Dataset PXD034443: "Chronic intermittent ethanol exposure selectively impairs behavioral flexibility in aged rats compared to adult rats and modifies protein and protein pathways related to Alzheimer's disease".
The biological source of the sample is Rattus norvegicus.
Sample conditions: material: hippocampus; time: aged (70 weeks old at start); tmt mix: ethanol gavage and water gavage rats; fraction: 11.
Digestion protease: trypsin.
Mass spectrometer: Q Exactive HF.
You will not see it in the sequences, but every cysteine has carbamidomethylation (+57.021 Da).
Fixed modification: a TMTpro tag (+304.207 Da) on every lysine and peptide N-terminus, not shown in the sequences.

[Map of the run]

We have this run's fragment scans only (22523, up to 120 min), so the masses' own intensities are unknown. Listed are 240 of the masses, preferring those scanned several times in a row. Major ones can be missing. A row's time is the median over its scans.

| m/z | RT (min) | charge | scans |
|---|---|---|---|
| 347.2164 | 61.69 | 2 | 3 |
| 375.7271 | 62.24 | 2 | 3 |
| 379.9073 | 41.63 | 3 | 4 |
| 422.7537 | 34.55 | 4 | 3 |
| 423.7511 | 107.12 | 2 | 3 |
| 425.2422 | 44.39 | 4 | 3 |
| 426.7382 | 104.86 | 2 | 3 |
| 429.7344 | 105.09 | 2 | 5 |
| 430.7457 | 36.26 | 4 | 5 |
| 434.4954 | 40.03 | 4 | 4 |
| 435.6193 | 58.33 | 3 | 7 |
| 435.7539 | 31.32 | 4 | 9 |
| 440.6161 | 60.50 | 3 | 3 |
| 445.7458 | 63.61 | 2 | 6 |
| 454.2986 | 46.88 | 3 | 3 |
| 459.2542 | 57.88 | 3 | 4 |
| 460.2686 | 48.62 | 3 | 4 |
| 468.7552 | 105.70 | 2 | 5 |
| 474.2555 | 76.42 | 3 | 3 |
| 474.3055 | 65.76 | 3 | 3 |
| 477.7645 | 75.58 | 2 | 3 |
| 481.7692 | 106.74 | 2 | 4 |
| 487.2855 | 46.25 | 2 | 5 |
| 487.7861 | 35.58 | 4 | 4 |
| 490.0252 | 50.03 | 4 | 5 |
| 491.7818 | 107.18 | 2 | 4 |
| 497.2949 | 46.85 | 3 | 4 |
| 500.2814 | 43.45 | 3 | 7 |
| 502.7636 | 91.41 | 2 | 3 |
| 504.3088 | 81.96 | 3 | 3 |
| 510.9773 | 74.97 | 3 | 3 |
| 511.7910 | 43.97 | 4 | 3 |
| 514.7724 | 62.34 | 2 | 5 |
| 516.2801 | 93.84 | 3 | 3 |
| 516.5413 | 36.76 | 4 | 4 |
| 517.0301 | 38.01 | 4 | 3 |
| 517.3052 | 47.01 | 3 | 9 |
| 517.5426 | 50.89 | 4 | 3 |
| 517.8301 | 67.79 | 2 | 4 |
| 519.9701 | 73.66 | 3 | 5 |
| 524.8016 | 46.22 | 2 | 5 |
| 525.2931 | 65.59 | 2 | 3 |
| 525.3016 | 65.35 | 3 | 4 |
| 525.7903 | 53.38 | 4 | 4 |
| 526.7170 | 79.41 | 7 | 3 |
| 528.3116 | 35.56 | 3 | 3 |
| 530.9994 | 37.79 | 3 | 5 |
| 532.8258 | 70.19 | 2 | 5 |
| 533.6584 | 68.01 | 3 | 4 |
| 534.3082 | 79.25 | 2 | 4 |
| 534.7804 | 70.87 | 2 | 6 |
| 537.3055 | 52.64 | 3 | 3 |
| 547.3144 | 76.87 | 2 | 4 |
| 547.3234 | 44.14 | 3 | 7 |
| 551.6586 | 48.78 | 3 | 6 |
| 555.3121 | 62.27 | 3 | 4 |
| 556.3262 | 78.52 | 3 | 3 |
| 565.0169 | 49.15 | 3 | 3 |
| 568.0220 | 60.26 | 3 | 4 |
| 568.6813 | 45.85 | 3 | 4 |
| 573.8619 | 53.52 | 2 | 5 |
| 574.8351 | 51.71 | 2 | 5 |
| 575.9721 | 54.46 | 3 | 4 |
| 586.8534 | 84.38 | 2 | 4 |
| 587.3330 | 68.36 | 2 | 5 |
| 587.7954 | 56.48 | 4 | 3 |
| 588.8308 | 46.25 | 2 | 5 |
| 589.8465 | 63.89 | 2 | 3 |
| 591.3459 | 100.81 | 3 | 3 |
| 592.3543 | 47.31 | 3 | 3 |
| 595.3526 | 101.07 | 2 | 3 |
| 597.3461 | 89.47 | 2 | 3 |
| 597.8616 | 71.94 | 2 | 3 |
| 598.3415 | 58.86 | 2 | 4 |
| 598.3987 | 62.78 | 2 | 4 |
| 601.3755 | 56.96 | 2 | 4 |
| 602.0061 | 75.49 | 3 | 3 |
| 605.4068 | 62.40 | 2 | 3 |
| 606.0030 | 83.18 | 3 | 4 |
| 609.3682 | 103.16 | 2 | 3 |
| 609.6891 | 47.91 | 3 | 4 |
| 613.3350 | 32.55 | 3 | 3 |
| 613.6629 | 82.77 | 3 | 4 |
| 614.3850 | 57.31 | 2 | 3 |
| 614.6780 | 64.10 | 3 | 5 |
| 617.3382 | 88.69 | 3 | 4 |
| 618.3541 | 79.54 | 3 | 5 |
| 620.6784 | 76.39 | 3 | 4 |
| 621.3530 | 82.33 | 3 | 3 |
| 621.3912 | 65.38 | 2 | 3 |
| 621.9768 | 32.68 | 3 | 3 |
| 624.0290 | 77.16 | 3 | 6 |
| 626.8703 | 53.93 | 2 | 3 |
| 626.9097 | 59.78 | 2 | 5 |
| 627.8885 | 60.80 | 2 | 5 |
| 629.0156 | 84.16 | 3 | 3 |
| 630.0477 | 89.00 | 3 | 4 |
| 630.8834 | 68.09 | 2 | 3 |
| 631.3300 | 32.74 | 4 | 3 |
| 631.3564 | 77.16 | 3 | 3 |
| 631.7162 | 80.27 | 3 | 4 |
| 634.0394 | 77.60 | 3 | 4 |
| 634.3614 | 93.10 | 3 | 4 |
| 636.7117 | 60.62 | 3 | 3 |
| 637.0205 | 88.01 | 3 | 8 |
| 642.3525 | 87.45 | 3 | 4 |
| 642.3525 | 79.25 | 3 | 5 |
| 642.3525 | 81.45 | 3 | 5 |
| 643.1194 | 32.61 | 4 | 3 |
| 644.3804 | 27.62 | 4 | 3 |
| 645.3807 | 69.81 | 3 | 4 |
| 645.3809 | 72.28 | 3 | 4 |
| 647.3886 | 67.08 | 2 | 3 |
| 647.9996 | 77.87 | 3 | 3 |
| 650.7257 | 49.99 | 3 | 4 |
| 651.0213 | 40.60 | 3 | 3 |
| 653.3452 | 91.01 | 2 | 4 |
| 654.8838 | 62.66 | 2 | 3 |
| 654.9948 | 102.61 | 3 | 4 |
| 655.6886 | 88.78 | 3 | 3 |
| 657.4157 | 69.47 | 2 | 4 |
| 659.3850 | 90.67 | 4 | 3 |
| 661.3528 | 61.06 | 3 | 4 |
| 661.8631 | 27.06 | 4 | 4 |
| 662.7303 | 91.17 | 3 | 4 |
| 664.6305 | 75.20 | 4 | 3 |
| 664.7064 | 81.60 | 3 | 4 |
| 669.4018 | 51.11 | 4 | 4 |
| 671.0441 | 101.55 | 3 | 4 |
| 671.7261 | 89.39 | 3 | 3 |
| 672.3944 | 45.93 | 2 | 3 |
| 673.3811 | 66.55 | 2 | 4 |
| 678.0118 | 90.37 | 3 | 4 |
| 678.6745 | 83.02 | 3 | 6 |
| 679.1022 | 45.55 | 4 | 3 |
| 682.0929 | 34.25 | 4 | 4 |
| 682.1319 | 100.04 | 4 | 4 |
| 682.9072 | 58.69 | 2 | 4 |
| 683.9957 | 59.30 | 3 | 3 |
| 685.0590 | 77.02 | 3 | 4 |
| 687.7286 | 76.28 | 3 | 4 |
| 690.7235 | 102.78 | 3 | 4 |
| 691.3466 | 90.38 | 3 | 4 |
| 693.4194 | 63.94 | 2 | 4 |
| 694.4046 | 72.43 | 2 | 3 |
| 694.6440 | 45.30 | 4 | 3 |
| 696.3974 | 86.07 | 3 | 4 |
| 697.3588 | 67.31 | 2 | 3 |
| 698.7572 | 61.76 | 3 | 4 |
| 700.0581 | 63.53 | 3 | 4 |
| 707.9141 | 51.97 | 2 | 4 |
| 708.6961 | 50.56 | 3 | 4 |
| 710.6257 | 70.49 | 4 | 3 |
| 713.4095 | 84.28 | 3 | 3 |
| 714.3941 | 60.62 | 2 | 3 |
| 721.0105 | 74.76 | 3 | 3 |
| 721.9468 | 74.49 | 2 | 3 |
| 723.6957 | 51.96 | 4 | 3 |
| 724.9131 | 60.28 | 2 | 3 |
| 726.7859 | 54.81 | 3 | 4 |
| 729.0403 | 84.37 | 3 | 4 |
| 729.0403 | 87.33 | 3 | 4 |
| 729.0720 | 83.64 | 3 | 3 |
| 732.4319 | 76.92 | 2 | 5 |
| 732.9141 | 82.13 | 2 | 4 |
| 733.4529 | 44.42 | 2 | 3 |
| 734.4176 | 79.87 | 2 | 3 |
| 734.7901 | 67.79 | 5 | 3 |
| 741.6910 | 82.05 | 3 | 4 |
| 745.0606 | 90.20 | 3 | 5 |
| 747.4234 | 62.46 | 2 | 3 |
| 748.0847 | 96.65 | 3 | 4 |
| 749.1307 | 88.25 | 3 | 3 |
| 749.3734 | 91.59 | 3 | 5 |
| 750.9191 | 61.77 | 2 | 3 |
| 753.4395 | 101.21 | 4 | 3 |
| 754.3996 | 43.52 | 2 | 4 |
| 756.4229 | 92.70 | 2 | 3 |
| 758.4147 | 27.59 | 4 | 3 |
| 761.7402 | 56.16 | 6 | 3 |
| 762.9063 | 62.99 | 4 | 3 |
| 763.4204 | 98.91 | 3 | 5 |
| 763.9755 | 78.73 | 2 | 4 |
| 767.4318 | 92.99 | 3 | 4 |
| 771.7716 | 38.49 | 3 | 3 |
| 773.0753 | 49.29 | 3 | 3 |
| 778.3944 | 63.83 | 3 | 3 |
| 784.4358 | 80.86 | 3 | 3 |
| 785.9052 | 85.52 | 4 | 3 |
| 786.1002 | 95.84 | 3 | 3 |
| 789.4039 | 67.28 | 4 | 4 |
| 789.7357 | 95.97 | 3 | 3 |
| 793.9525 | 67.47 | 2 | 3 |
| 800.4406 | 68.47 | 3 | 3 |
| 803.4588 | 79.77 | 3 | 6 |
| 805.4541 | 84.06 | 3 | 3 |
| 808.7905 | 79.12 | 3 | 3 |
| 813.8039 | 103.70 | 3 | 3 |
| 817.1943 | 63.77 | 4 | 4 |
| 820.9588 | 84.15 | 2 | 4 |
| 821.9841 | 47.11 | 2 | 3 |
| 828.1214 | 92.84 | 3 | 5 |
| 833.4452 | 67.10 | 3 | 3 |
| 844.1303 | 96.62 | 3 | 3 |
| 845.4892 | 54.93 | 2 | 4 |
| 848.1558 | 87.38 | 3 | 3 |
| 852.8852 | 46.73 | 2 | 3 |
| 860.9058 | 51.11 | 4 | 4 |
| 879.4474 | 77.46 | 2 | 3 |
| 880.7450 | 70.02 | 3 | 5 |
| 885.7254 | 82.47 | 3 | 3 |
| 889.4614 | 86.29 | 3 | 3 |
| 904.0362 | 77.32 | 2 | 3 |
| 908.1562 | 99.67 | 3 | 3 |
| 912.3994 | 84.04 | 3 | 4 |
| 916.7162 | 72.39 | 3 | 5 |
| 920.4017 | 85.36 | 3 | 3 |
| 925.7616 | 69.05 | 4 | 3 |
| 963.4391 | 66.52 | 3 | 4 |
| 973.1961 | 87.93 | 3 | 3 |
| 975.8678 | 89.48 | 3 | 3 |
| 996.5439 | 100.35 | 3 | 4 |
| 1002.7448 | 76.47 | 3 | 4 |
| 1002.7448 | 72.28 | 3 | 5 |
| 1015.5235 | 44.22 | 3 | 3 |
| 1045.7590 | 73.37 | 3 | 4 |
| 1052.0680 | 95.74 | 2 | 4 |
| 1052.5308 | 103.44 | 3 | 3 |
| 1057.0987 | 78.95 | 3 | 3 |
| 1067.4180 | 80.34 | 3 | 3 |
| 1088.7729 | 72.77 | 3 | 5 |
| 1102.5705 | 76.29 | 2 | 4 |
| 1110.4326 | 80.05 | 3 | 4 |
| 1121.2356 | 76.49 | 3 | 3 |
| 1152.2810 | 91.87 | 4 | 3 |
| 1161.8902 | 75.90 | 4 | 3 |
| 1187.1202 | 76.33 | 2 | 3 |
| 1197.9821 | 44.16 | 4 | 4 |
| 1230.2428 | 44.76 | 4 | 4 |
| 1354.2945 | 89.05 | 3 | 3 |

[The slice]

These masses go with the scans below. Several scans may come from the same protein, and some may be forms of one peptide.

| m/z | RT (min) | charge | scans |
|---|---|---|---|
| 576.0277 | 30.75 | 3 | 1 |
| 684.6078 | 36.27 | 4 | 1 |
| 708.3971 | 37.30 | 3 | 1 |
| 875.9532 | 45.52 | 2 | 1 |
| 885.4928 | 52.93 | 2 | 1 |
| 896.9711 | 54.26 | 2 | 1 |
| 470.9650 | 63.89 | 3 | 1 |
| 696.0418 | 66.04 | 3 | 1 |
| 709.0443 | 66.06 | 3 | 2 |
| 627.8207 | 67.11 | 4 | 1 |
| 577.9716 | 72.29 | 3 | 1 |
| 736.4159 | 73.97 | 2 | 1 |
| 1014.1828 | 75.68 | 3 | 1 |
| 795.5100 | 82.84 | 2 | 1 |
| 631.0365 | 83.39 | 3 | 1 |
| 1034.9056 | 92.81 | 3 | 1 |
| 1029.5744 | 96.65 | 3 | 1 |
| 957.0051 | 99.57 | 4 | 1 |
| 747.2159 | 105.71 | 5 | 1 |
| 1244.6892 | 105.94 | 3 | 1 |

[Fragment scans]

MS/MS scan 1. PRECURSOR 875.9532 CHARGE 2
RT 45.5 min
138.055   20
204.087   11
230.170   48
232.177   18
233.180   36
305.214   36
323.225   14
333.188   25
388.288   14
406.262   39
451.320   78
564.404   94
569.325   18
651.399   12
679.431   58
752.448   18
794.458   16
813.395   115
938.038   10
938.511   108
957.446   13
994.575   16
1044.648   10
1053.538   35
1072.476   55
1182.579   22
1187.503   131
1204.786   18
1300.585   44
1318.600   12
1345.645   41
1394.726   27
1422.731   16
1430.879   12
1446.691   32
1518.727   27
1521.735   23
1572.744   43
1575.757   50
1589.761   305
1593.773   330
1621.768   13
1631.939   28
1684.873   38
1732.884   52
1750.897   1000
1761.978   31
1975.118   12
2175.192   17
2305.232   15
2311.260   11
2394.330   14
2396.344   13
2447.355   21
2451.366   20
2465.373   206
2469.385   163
Marked peaks: 451.320 -> y1, 564.404 -> y2, 679.431 -> y3, 794.458 -> y4, 938.511 -> y6, 1053.538 -> y7, 1182.579 -> y8, 1345.645 -> y9, 406.262 -> b1, 569.325 -> b2, 813.395 -> b4, 957.446 -> b6, 1072.476 -> b7, 1187.503 -> b8, 1300.585 -> b9, 1750.897 -> precursor, 305.214 -> intact tag
First choice: TYEDGSDDLK
Assignment confidence: 0.99
Could also be: none found
Protein: Drebrin (Dbn1, Q07266)

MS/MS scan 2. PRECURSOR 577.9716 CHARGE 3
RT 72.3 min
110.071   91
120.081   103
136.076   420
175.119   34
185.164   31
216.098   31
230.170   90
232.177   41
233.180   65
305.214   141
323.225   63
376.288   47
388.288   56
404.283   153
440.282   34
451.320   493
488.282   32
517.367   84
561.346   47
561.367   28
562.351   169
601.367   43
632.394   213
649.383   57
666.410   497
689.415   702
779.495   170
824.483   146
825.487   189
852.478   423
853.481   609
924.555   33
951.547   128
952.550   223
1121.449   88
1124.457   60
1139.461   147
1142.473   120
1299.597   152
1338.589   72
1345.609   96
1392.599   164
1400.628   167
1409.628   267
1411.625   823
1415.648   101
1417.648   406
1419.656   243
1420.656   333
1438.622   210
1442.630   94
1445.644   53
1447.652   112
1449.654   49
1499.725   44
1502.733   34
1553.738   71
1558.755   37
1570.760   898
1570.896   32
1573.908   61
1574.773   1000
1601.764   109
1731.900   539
Marked peaks: none
First choice: no reliable match

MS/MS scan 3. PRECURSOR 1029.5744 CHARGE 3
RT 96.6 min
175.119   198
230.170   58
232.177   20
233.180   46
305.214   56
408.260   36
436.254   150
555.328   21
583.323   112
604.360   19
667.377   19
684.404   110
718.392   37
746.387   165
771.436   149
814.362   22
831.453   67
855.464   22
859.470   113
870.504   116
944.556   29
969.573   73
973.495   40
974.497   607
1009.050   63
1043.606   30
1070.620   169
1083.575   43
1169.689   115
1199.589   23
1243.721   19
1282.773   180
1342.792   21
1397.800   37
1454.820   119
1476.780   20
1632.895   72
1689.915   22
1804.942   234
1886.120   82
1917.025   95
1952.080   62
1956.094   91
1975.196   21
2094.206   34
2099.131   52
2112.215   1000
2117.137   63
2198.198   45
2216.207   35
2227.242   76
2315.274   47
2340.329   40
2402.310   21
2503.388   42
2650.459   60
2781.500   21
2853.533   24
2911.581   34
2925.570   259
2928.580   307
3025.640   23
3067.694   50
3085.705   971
Marked peaks: 175.119 -> y1, 684.404 -> y6, 771.436 -> y7, 870.504 -> y8, 969.573 -> y9, 1070.620 -> y10, 1169.689 -> y11, 1282.773 -> y12, 1397.800 -> y13, 1454.820 -> y14, 436.254 -> b1, 583.323 -> b2, 746.387 -> b3, 859.470 -> b4, 974.497 -> b5, 1632.895 -> b8, 1689.915 -> b9, 1804.942 -> b10, 1009.050 -> b12++, 667.377 -> y6-NH3, 408.260 -> a1, 555.328 -> a2, 718.392 -> a3, 831.453 -> internal-PEKGD, 305.214 -> intact tag
First choice: MFYIDPEKGDIVTVVSPALLDR
Assignment confidence: 0.99
Could also be: none found
Protein: Cadherin-13 (Cdh13, F1M7X3)

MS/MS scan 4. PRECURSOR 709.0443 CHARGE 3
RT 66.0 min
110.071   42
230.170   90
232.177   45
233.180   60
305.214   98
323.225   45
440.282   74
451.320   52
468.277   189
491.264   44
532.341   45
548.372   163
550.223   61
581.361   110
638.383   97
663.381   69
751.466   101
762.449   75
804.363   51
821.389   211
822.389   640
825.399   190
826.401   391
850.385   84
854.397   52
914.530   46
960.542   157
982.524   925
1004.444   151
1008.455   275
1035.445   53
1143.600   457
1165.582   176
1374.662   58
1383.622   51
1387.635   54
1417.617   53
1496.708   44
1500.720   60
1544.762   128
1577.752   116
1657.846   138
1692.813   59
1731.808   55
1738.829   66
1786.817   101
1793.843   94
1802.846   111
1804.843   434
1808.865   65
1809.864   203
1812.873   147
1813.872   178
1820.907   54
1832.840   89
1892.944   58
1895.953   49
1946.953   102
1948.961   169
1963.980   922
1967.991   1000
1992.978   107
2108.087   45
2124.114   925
Marked peaks: 451.320 -> y1, 548.372 -> y2, 960.542 -> y6, 1374.662 -> y9, 1544.762 -> y11, 1657.846 -> y12, 468.277 -> b1, 581.361 -> b2, 638.383 -> b3, 751.466 -> b4, 914.530 -> b5, 1165.582 -> b7, 1577.752 -> b11, 440.282 -> a1, 305.214 -> intact tag
First choice: YLGLYNDPNSNPK + a sodium ion in place of a proton (+21.982 Da) (site open)
Assignment confidence: 0.40
Could also be: none found
Protein: Electrogenic aspartate/glutamate antiporter SLC25A12, mitochondrial (Slc25a12, F1LX07), if the peptide is right

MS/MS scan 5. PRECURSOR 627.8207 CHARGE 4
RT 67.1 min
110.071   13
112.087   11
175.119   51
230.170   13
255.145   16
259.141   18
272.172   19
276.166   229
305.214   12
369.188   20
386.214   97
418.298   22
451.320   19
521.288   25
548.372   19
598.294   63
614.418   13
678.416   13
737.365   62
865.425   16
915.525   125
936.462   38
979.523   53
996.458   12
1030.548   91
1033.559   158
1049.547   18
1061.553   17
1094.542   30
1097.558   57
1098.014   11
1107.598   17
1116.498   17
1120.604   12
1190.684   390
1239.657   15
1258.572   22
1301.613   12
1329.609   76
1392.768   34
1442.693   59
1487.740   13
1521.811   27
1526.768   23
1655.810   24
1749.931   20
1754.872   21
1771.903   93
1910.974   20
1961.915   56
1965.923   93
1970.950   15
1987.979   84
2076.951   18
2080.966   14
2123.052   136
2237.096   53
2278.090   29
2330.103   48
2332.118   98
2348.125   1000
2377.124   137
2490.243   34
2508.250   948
Marked peaks: 175.119 -> y1, 272.172 -> y2, 386.214 -> y3, 598.294 -> y5, 1392.768 -> y13, 1521.811 -> y14, 1771.903 -> y16, 1987.979 -> y18, 521.288 -> b2, 737.365 -> b4, 1116.498 -> b7, 1258.572 -> b9, 1329.609 -> b10, 1442.693 -> b11, 1754.872 -> b14, 1910.974 -> b15, 2123.052 -> b17, 2237.096 -> b18, 255.145 -> y2-NH3, 369.188 -> y3-NH3, 865.425 -> y7-NH3, 936.462 -> y8-NH3, 1049.547 -> y9-NH3, 1655.810 -> y15-NH3, 1970.950 -> y18-NH3, 1301.613 -> a10, 2508.250 -> precursor, 112.087 -> immonium R-NH3, 305.214 -> intact tag
First choice: SESEVEEAAAIIAQRPDNPR plus a sodium ion in place of a proton (+21.982 Da), site not determined
Assignment confidence: 0.90
Could also be: none found
Protein: Drebrin (Dbn1, Q07266)

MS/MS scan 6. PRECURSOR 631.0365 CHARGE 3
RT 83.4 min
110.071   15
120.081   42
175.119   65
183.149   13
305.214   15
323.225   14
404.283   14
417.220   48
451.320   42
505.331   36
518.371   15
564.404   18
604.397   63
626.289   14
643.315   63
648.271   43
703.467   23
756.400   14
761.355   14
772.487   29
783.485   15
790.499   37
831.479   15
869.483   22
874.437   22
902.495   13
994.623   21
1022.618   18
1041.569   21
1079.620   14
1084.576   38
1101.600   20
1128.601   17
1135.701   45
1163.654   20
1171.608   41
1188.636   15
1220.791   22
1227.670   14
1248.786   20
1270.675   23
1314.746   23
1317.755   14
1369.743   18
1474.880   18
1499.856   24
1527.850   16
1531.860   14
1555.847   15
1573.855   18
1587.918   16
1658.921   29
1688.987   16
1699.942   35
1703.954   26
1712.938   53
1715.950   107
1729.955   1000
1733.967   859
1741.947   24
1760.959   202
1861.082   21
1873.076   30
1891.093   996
Marked peaks: none
First choice: unassigned

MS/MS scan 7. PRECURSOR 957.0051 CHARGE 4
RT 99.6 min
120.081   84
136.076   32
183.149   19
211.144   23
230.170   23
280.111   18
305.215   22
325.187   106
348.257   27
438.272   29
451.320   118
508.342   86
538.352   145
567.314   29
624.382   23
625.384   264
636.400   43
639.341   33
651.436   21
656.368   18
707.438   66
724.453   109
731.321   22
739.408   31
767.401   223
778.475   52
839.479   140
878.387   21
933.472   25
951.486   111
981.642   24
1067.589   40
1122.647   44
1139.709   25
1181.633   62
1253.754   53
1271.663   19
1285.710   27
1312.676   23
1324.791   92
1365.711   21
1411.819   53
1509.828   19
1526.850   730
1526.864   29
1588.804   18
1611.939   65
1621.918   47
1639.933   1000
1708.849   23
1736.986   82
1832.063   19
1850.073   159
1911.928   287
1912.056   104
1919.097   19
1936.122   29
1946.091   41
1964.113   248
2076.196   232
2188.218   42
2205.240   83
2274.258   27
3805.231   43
Marked peaks: 451.320 -> y1, 538.352 -> y2, 625.384 -> y3, 724.453 -> y4, 839.479 -> y5, 1067.589 -> y7, 1181.633 -> y8, 1312.676 -> y9, 981.642 -> b3, 1139.709 -> b5, 1253.754 -> b6, 1324.791 -> b7, 1411.819 -> b8, 1526.850 -> b9, 1639.933 -> b10, 1736.986 -> b11, 1850.073 -> b12, 1964.113 -> b13, 1509.828 -> b9-NH3, 1621.918 -> b10-H2O, 1832.063 -> b12-H2O, 1946.091 -> b13-H2O, 2188.218 -> b15-H2O, 1611.939 -> a10, 1936.122 -> a13, 183.149 -> internal-LP-CO, 211.144 -> internal-LP, 325.187 -> internal-PLN, 438.272 -> internal-LPLN, 567.314 -> internal-PLNIE, 120.081 -> immonium F, 305.215 -> intact tag
First choice: KLMSANASDLPLNIECFMNDLDVSSK
Assignment confidence: 0.99
Could also be: none found
Protein: Heat shock 70 kDa protein 4L (Hspa4l, F7F2F3)

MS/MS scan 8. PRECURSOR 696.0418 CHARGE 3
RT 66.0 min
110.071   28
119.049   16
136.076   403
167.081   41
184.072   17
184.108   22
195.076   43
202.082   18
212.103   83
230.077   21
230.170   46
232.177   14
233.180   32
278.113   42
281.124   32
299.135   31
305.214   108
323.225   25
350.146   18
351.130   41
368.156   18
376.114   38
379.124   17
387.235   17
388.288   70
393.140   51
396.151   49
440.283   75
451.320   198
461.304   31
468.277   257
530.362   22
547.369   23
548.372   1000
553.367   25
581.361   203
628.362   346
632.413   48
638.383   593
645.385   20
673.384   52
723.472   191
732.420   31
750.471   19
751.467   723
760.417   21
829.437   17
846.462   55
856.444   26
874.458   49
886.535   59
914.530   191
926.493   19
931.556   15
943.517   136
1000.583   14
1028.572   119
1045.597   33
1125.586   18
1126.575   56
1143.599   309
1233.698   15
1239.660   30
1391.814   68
Marked peaks: 451.320 -> y1, 548.372 -> y2, 645.385 -> y3, 732.420 -> y4, 846.462 -> y5, 943.517 -> y6, 468.277 -> b1, 581.361 -> b2, 638.383 -> b3, 751.467 -> b4, 914.530 -> b5, 1028.572 -> b6, 1143.599 -> b7, 530.362 -> y2-H2O, 628.362 -> y3-NH3, 829.437 -> y5-NH3, 926.493 -> y6-NH3, 1125.586 -> b7-H2O, 1126.575 -> b7-NH3, 440.283 -> a1, 553.367 -> a2, 723.472 -> a4, 886.535 -> a5, 1000.583 -> a6, 167.081 -> internal-N(-nh3)P-CO, 184.072 -> internal-NS-H2O, 184.108 -> internal-PN-CO, 195.076 -> internal-N(-nh3)P, 202.082 -> internal-NS, 212.103 -> internal-PN, 230.077 -> internal-ND, 278.113 -> internal-YN, 281.124 -> internal-PNS-H2O, 299.135 -> internal-PNS, 393.140 -> internal-YND, 396.151 -> internal-PNSN(-nh3), 136.076 -> immonium Y, 305.214 -> intact tag
First choice: YLGLYNDPNSN(-nh3)PK
Assignment confidence: 0.75
Could also be: none found
Protein: Electrogenic aspartate/glutamate antiporter SLC25A12, mitochondrial (Slc25a12, F1LX07), if the peptide is right

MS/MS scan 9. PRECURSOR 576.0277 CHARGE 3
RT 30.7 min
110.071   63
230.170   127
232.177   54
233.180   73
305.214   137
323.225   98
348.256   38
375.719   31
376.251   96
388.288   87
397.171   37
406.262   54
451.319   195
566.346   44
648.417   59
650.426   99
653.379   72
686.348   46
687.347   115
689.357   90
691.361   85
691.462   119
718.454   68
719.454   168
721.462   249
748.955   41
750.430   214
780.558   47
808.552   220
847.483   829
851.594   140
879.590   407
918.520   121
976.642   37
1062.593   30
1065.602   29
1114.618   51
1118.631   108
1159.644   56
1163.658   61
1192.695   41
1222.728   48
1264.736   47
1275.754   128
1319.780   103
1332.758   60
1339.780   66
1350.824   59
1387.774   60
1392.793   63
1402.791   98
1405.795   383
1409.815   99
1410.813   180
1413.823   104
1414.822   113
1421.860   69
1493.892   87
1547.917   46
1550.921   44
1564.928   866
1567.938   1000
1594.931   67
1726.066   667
Marked peaks: 451.319 -> y1, 566.346 -> y2, 653.379 -> y3, 750.430 -> y4, 375.719 -> y4++, 847.483 -> y5, 918.520 -> y6, 1350.824 -> y7, 376.251 -> b1, 808.552 -> b2, 879.590 -> b3, 976.642 -> b4, 1275.754 -> b7, 348.256 -> a1, 780.558 -> a2, 851.594 -> a3, 1726.066 -> precursor, 397.171 -> internal-PPSD, 305.214 -> intact tag
First choice: AKAPPSDK
Assignment confidence: 0.99
Could also be: none found
Protein: Heat shock 70 kDa protein 4L (Hspa4l, F7F2F3)

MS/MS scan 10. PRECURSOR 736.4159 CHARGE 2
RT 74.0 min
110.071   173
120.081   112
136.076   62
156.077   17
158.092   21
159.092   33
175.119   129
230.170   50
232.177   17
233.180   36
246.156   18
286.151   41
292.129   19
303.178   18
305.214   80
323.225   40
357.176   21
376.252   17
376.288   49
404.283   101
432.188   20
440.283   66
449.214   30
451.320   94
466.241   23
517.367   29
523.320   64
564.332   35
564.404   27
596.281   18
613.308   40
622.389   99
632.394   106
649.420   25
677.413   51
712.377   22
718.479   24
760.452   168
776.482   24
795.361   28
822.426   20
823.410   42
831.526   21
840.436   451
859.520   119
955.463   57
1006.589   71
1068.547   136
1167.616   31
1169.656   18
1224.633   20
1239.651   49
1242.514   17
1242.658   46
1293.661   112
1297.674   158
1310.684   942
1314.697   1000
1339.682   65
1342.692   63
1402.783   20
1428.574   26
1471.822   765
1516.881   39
Marked peaks: 175.119 -> y1, 303.178 -> y2, 466.241 -> y3, 613.308 -> y4, 712.377 -> y5, 840.436 -> y6, 955.463 -> y7, 1068.547 -> y8, 404.283 -> b1, 517.367 -> b2, 632.394 -> b3, 760.452 -> b4, 859.520 -> b5, 1006.589 -> b6, 1169.656 -> b7, 158.092 -> y1-NH3, 286.151 -> y2-NH3, 449.214 -> y3-NH3, 596.281 -> y4-NH3, 823.410 -> y6-NH3, 376.288 -> a1, 831.526 -> a5, 1471.822 -> precursor, 357.176 -> internal-LDQ, 120.081 -> immonium F, 136.076 -> immonium Y, 305.214 -> intact tag
First choice: VLDQVFYQR
Assignment confidence: 0.99
Could also be: none found
Protein: Rho guanine nucleotide exchange factor 12 (Arhgef12, Q5BMA6)

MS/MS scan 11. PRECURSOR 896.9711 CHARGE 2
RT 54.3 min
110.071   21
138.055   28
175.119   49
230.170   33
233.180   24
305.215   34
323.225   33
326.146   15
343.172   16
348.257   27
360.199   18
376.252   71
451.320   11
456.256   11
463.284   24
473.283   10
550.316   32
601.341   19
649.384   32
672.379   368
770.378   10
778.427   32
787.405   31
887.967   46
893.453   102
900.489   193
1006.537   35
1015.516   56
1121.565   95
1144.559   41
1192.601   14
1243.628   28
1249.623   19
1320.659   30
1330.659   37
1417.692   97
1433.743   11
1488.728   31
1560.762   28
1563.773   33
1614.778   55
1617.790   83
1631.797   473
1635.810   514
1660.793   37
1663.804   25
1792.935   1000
Marked peaks: 175.119 -> y1, 360.199 -> y3, 473.283 -> y4, 601.341 -> y6, 672.379 -> y7, 787.405 -> y8, 900.489 -> y9, 1015.516 -> y10, 1144.559 -> y11, 1243.628 -> y12, 1330.659 -> y13, 1417.692 -> y14, 376.252 -> b1, 463.284 -> b2, 550.316 -> b3, 649.384 -> b4, 778.427 -> b5, 893.453 -> b6, 1006.537 -> b7, 1121.565 -> b8, 1192.601 -> b9, 1249.623 -> b10, 1320.659 -> b11, 1433.743 -> b12, 343.172 -> y3-NH3, 456.256 -> y4-NH3, 770.378 -> y8-NH3, 348.257 -> a1, 887.967 -> precursor-H2O++, 1792.935 -> precursor, 305.215 -> intact tag
First choice: ASSVEDIDAGAIGQR
Assignment confidence: 0.99
Could also be: none found
Protein: Drebrin (Dbn1, Q07266)

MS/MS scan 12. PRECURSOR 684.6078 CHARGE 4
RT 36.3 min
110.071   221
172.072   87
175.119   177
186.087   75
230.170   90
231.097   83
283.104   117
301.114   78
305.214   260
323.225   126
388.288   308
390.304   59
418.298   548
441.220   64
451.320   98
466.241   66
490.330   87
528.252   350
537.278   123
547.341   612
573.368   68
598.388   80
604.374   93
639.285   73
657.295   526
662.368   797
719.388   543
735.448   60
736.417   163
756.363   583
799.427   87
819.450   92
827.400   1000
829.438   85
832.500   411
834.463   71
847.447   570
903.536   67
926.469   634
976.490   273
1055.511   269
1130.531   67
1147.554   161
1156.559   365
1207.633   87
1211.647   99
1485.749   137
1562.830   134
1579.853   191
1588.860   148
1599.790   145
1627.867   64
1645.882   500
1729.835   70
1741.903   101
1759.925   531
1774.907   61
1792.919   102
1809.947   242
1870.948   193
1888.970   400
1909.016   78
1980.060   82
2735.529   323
Marked peaks: 175.119 -> y1, 441.220 -> y3, 528.252 -> y4, 657.295 -> y5, 756.363 -> y6, 827.400 -> y7, 926.469 -> y8, 1055.511 -> y9, 1156.559 -> y10, 1588.860 -> y11, 1645.882 -> y12, 1759.925 -> y13, 1888.970 -> y14, 418.298 -> b1, 547.341 -> b2, 662.368 -> b3, 719.388 -> b4, 847.447 -> b5, 976.490 -> b6, 1147.554 -> b8, 1579.853 -> b9, 1809.947 -> b11, 1909.016 -> b12, 1980.060 -> b13, 639.285 -> y5-H2O, 1627.867 -> y12-H2O, 1741.903 -> y13-H2O, 1870.948 -> y14-H2O, 829.438 -> b5-H2O, 1130.531 -> b8-NH3, 1562.830 -> b9-NH3, 1792.919 -> b11-NH3, 1207.633 -> b17-H2O++, 390.304 -> a1, 819.450 -> a5, 172.072 -> internal-NG, 186.087 -> internal-GQ, 231.097 -> internal-TE, 301.114 -> internal-DGQ, 490.330 -> internal-GK, 604.374 -> internal-NGK, 110.071 -> immonium H, 305.214 -> intact tag
First choice: LEDGQENGKTEVAVESHER
Assignment confidence: 0.99
Could also be: none found
Protein: tRNA-dihydrouridine(47) synthase [NAD(P)(+)]-like (Dus3l, Q3KRC5)

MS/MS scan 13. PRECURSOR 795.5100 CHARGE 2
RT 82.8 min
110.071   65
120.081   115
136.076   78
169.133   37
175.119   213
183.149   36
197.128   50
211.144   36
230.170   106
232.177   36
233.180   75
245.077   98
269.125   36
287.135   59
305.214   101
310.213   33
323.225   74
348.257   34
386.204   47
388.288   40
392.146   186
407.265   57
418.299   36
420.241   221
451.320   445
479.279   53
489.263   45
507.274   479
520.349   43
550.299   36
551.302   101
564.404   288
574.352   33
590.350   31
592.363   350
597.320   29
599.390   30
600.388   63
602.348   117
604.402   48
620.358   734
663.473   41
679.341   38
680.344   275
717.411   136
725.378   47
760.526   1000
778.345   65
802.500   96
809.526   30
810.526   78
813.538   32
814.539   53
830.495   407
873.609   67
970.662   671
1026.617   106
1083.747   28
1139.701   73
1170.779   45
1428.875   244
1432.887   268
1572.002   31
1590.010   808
Marked peaks: 451.320 -> y1, 564.404 -> y2, 663.473 -> y3, 760.526 -> y4, 873.609 -> y5, 970.662 -> y6, 1083.747 -> y7, 1170.779 -> y8, 420.241 -> b1, 507.274 -> b2, 620.358 -> b3, 717.411 -> b4, 830.495 -> b5, 1026.617 -> b7, 1139.701 -> b8, 489.263 -> b2-H2O, 602.348 -> b3-H2O, 479.279 -> a2, 592.363 -> a3, 802.500 -> a5, 1590.010 -> precursor, 169.133 -> internal-PV-CO, 183.149 -> internal-IP-CO, 197.128 -> internal-PV, 211.144 -> internal-IP, 310.213 -> internal-LPV, 407.265 -> internal-PLPV, 520.349 -> internal-PLPVI, 305.214 -> intact tag
First choice: DSIPLPVIK
Assignment confidence: 0.99
Could also be: none found
Protein: Ral GTPase-activating protein subunit beta (Ralgapb, P86410)

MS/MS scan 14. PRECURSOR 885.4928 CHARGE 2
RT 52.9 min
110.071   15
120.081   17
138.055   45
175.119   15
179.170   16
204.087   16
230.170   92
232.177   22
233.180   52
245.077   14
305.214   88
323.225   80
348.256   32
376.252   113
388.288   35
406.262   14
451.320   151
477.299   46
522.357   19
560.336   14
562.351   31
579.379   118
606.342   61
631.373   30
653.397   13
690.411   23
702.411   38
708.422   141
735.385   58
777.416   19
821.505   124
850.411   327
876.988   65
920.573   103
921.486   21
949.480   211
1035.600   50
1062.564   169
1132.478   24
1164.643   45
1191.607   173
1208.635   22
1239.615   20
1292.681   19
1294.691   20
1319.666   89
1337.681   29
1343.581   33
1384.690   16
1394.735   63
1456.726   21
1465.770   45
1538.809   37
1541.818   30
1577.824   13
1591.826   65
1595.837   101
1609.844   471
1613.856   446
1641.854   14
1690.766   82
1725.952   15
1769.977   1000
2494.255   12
Marked peaks: 451.320 -> y1, 579.379 -> y2, 708.422 -> y3, 821.505 -> y4, 920.573 -> y5, 1035.600 -> y6, 1164.643 -> y7, 1394.735 -> y9, 376.252 -> b1, 477.299 -> b2, 606.342 -> b3, 735.385 -> b4, 850.411 -> b5, 949.480 -> b6, 1062.564 -> b7, 1191.607 -> b8, 1319.666 -> b9, 562.351 -> y2-NH3, 690.411 -> y3-H2O, 348.256 -> a1, 921.486 -> a6, 876.988 -> precursor-NH3++, 1769.977 -> precursor, 245.077 -> internal-ED, 305.214 -> intact tag
First choice: ATEEDVLEQK
Assignment confidence: 0.99
Could also be: none found
Protein: Antithrombin-III (rCG_45963, A6ID68)

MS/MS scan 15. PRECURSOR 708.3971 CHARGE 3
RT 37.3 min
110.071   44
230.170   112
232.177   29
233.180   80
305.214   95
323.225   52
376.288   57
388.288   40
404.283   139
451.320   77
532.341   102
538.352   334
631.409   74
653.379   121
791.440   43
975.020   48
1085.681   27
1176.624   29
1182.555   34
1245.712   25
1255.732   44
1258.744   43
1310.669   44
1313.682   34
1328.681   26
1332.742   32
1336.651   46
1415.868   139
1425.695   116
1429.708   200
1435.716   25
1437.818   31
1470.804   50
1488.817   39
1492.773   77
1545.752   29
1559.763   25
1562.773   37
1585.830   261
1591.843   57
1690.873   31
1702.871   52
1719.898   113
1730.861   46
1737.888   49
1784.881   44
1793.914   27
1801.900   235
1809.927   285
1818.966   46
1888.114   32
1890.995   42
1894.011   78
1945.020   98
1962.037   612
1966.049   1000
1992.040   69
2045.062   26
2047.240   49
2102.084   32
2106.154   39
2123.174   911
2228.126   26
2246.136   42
Marked peaks: 451.320 -> y1, 538.352 -> y2, 653.379 -> y3, 1085.681 -> y4, 1245.712 -> y5, 1332.742 -> y6, 1492.773 -> y7, 1591.843 -> y8, 1719.898 -> y9, 404.283 -> b1, 532.341 -> b2, 631.409 -> b3, 791.440 -> b4, 1470.804 -> b7, 1585.830 -> b8, 1702.871 -> y9-NH3, 376.288 -> a1, 2123.174 -> precursor, 305.214 -> intact tag
First choice: VQVCSCKN(deam)SK
Assignment confidence: 0.99
Could also be: none found
Protein: Cadherin-13 (Cdh13, F1M7X3)

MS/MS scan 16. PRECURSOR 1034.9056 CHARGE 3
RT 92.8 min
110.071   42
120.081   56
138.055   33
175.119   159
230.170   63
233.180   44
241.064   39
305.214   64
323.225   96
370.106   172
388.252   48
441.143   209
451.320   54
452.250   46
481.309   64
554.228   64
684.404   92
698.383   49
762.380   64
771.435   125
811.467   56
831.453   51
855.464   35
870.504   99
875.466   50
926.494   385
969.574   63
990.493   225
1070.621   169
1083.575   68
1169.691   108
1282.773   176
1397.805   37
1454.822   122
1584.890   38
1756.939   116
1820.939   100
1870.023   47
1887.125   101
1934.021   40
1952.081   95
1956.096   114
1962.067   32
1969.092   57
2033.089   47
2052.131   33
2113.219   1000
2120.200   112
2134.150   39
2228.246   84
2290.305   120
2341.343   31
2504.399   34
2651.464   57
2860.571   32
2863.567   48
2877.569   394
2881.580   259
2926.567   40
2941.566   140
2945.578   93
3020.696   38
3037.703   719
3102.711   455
Against scan 3, this peptide measures about 15.99 Da heavier. The peaks in common include that scan's y7, y8, y9, y10, y11, y12, y13 and y14. Moved by the same mass: scan 3's b1 to 452.250, b3 to 762.380, b4 to 875.466, b5 to 990.493, b10 to 1820.939.
Marked peaks: 175.119 -> y1, 684.404 -> y6, 771.435 -> y7, 870.504 -> y8, 969.574 -> y9, 1070.621 -> y10, 1169.691 -> y11, 1282.773 -> y12, 1397.805 -> y13, 1454.822 -> y14, 1887.125 -> y15, 2113.219 -> y17, 2228.246 -> y18, 2341.343 -> y19, 2504.399 -> y20, 2651.464 -> y21, 452.250 -> b1, 762.380 -> b3, 875.466 -> b4, 990.493 -> b5, 1820.939 -> b10, 1934.021 -> b11, 2033.089 -> b12, 2134.150 -> b13, 698.383 -> b3-CH4SO, 811.467 -> b4-CH4SO, 926.494 -> b5-CH4SO, 1584.890 -> b8-CH4SO, 1756.939 -> b10-CH4SO, 1870.023 -> b11-CH4SO, 1969.092 -> b12-CH4SO, 3102.711 -> precursor, 831.453 -> internal-PEKGD, 120.081 -> immonium F, 305.214 -> intact tag
First choice: M(ox)FYIDPEKGDIVTVVSPALLDR
Assignment confidence: 0.99
Could also be: none found
Protein: Cadherin-13 (Cdh13, F1M7X3)

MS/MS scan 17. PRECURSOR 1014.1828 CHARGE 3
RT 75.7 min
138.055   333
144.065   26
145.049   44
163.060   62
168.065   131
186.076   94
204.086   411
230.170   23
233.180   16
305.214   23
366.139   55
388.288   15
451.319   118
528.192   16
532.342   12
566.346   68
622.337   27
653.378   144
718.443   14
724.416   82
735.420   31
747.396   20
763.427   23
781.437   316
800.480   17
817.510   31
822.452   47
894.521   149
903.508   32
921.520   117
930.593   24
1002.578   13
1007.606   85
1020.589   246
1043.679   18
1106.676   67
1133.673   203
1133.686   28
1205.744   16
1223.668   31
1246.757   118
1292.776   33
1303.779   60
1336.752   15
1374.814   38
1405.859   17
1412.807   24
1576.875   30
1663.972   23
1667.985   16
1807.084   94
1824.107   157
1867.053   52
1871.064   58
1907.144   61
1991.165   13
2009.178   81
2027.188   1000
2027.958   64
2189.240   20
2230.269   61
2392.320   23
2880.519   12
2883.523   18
Marked peaks: 451.319 -> y1, 566.346 -> y2, 653.378 -> y3, 724.416 -> y4, 781.437 -> y5, 894.521 -> y6, 1007.606 -> y7, 1106.676 -> y8, 1205.744 -> y9, 1292.776 -> y10, 1405.859 -> y11, 532.342 -> b2, 718.443 -> b4, 817.510 -> b5, 930.593 -> b6, 1043.679 -> b7, 763.427 -> y5-H2O, 800.480 -> b5-NH3, 138.055 -> HexNAc fragment, 144.065 -> HexNAc fragment, 168.065 -> HexNAc-2H2O, 186.076 -> HexNAc-H2O, 204.086 -> HexNAc, 366.139 -> HexHexNAc, 528.192 -> Hex2HexNAc, 1824.107 -> Y0, 2027.188 -> Y1, 2230.269 -> Y2, 2392.320 -> Y3, 305.214 -> intact tag
First choice: N(HexNAc2Hex5)LSVVILGASDK
Assignment confidence: 0.90
Could also be: none found
Protein: Cadherin-13 (Cdh13, F1M7X3)

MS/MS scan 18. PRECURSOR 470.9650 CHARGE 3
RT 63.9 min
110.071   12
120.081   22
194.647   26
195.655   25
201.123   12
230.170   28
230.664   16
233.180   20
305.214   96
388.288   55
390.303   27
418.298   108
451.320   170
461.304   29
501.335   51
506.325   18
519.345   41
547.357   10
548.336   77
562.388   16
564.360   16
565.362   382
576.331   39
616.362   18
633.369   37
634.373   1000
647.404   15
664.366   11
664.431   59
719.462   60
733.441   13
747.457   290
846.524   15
Marked peaks: 451.320 -> y1, 565.362 -> y2, 664.431 -> y3, 418.298 -> b1, 519.345 -> b2, 634.373 -> b3, 747.457 -> b4, 846.524 -> b5, 548.336 -> y2-NH3, 647.404 -> y3-NH3, 501.335 -> b2-H2O, 616.362 -> b3-H2O, 390.303 -> a1, 719.462 -> a4, 305.214 -> intact tag
First choice: ITDIVNK
Assignment confidence: 0.99
Could also be: none found
Protein: Ral GTPase-activating protein subunit beta (Ralgapb, P86410)

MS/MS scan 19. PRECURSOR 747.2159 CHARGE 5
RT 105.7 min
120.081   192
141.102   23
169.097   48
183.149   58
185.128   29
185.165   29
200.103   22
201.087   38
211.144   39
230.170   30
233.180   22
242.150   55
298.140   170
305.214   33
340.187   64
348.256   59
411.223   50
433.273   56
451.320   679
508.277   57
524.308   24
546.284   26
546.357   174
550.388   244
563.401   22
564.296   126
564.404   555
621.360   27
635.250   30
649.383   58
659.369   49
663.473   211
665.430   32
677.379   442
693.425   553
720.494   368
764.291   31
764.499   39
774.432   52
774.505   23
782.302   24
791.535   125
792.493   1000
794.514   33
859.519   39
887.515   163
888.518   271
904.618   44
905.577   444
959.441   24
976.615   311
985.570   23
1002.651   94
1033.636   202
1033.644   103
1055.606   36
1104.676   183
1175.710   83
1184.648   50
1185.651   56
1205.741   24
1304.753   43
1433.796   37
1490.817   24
Marked peaks: 451.320 -> y1, 550.388 -> y2, 663.473 -> y3, 1002.651 -> y6, 564.296 -> b3, 677.379 -> b4, 774.432 -> b5, 887.515 -> b6, 1055.606 -> b8, 1184.648 -> b9, 774.505 -> y4-H2O, 546.284 -> b3-H2O, 659.369 -> b4-H2O, 649.383 -> a4, 859.519 -> a6, 242.150 -> internal-LAG, 298.140 -> internal-PAE, 340.187 -> internal-PLE, 411.223 -> internal-LPAE, 508.277 -> internal-PLPAE, 524.308 -> internal-PAEIL, 621.360 -> internal-PLPAEI, 120.081 -> immonium F, 305.214 -> intact tag, 1185.651 -> b9 isotope
First choice: DGSIPLPAEILAGGCAGGSQVIFTNPLEIVK
Assignment confidence: 0.90
Could also be: none found
Protein: Electrogenic aspartate/glutamate antiporter SLC25A12, mitochondrial (Slc25a12, F1LX07)

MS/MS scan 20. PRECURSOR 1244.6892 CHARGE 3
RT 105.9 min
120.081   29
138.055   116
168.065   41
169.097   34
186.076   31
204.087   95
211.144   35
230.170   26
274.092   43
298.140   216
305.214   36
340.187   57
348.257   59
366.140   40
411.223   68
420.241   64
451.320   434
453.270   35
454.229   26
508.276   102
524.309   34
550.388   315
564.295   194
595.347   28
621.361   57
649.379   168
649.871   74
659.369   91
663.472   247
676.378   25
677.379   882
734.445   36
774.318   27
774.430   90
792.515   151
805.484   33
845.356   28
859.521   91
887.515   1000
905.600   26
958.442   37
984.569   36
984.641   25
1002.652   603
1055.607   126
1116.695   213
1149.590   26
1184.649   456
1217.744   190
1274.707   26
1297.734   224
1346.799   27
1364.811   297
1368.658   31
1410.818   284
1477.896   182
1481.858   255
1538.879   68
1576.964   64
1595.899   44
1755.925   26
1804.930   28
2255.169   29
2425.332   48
The same neutral mass as scan 19, in a different charge state and at about the same time. The peaks in common include scan 19's b5, b6, b8, b9, y1, y2, y3 and y6.
Marked peaks: 451.320 -> y1, 550.388 -> y2, 663.472 -> y3, 792.515 -> y4, 905.600 -> y5, 1002.652 -> y6, 1116.695 -> y7, 1217.744 -> y8, 1364.811 -> y9, 1477.896 -> y10, 1576.964 -> y11, 1274.707 -> y22++, 420.241 -> b1, 564.295 -> b3, 677.379 -> b4, 774.430 -> b5, 887.515 -> b6, 984.569 -> b7, 1055.607 -> b8, 1184.649 -> b9, 1297.734 -> b10, 1410.818 -> b11, 1481.858 -> b12, 1538.879 -> b13, 1595.899 -> b14, 1755.925 -> b15, 2255.169 -> b21, 984.641 -> y6-H2O, 1346.799 -> y9-H2O, 659.369 -> b4-H2O, 649.379 -> a4, 859.521 -> a6, 169.097 -> internal-PA, 211.144 -> internal-IP, 298.140 -> internal-PAE, 340.187 -> internal-PLE, 411.223 -> internal-LPAE, 453.270 -> internal-PLEI, 454.229 -> internal-NPLE, 508.276 -> internal-PLPAE, 524.309 -> internal-PAEIL, 595.347 -> internal-PAEILA, 621.361 -> internal-PLPAEI, 120.081 -> immonium F, 305.214 -> intact tag
First choice: DGSIPLPAEILAGGCAGGSQVIFTNPLEIVK
Assignment confidence: 0.99
Could also be: none found
Protein: Electrogenic aspartate/glutamate antiporter SLC25A12, mitochondrial (Slc25a12, F1LX07)

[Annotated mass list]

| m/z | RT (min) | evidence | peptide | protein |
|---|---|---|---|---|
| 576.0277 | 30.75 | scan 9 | AKAPPSDK | Hspa4l |
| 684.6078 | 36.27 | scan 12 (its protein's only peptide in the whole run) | LEDGQENGKTEVAVESHER | Dus3l (rests on one peptide) |
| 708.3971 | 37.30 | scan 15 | VQVCSCKN(deam)SK | Cdh13 |
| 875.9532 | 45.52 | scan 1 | TYEDGSDDLK | Dbn1 |
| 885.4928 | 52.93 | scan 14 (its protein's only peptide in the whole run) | ATEEDVLEQK | Antithrombin-III (A6ID68) (rests on one peptide) |
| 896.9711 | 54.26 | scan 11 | ASSVEDIDAGAIGQR | Dbn1 |
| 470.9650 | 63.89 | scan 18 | ITDIVNK | Ralgapb |
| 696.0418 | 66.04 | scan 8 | YLGLYNDPNSN(-nh3)PK (uncertain) | Slc25a12, if the peptide is right |
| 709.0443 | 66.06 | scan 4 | YLGLYNDPNSNPK + a sodium ion in place of a proton (+21.982 Da) (site open) (only a guess) | Slc25a12, if the peptide is right |
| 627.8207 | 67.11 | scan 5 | SESEVEEAAAIIAQRPDNPR with a sodium ion in place of a proton (+21.982 Da); the site is not settled | Dbn1 |
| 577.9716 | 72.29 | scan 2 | unknown | - |
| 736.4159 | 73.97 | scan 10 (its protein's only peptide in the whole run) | VLDQVFYQR | Arhgef12 (rests on one peptide) |
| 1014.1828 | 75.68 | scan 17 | N(HexNAc2Hex5)LSVVILGASDK | Cdh13 |
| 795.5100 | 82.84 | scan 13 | DSIPLPVIK | Ralgapb |
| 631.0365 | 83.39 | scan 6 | unknown | - |
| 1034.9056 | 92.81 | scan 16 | M(ox)FYIDPEKGDIVTVVSPALLDR | Cdh13 |
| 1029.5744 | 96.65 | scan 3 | MFYIDPEKGDIVTVVSPALLDR | Cdh13 |
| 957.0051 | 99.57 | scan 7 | KLMSANASDLPLNIECFMNDLDVSSK | Hspa4l |
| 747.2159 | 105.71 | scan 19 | DGSIPLPAEILAGGCAGGSQVIFTNPLEIVK | Slc25a12 |
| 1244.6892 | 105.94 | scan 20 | DGSIPLPAEILAGGCAGGSQVIFTNPLEIVK | Slc25a12 |

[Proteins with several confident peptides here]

- Scans 1, 5 and 11: 3 peptides of Drebrin (Dbn1, Q07266). These scans cover residues 33-42, 118-132 and 272-291 of its 707 residues.
- Scans 3, 15, 16 and 17: 3 peptides of Cadherin-13 (Cdh13, F1M7X3). These scans cover residues 328-349, 628-639 and 707-716 of its 744 residues.
- Scans 7 and 9: 2 peptides of Heat shock 70 kDa protein 4L (Hspa4l, F7F2F3). These scans cover residues 454-479 and 736-743 of its 1017 residues.
- Scans 13 and 18: 2 peptides of Ral GTPase-activating protein subunit beta (Ralgapb, P86410). These scans cover residues 102-110 and 1453-1459 of its 1484 residues.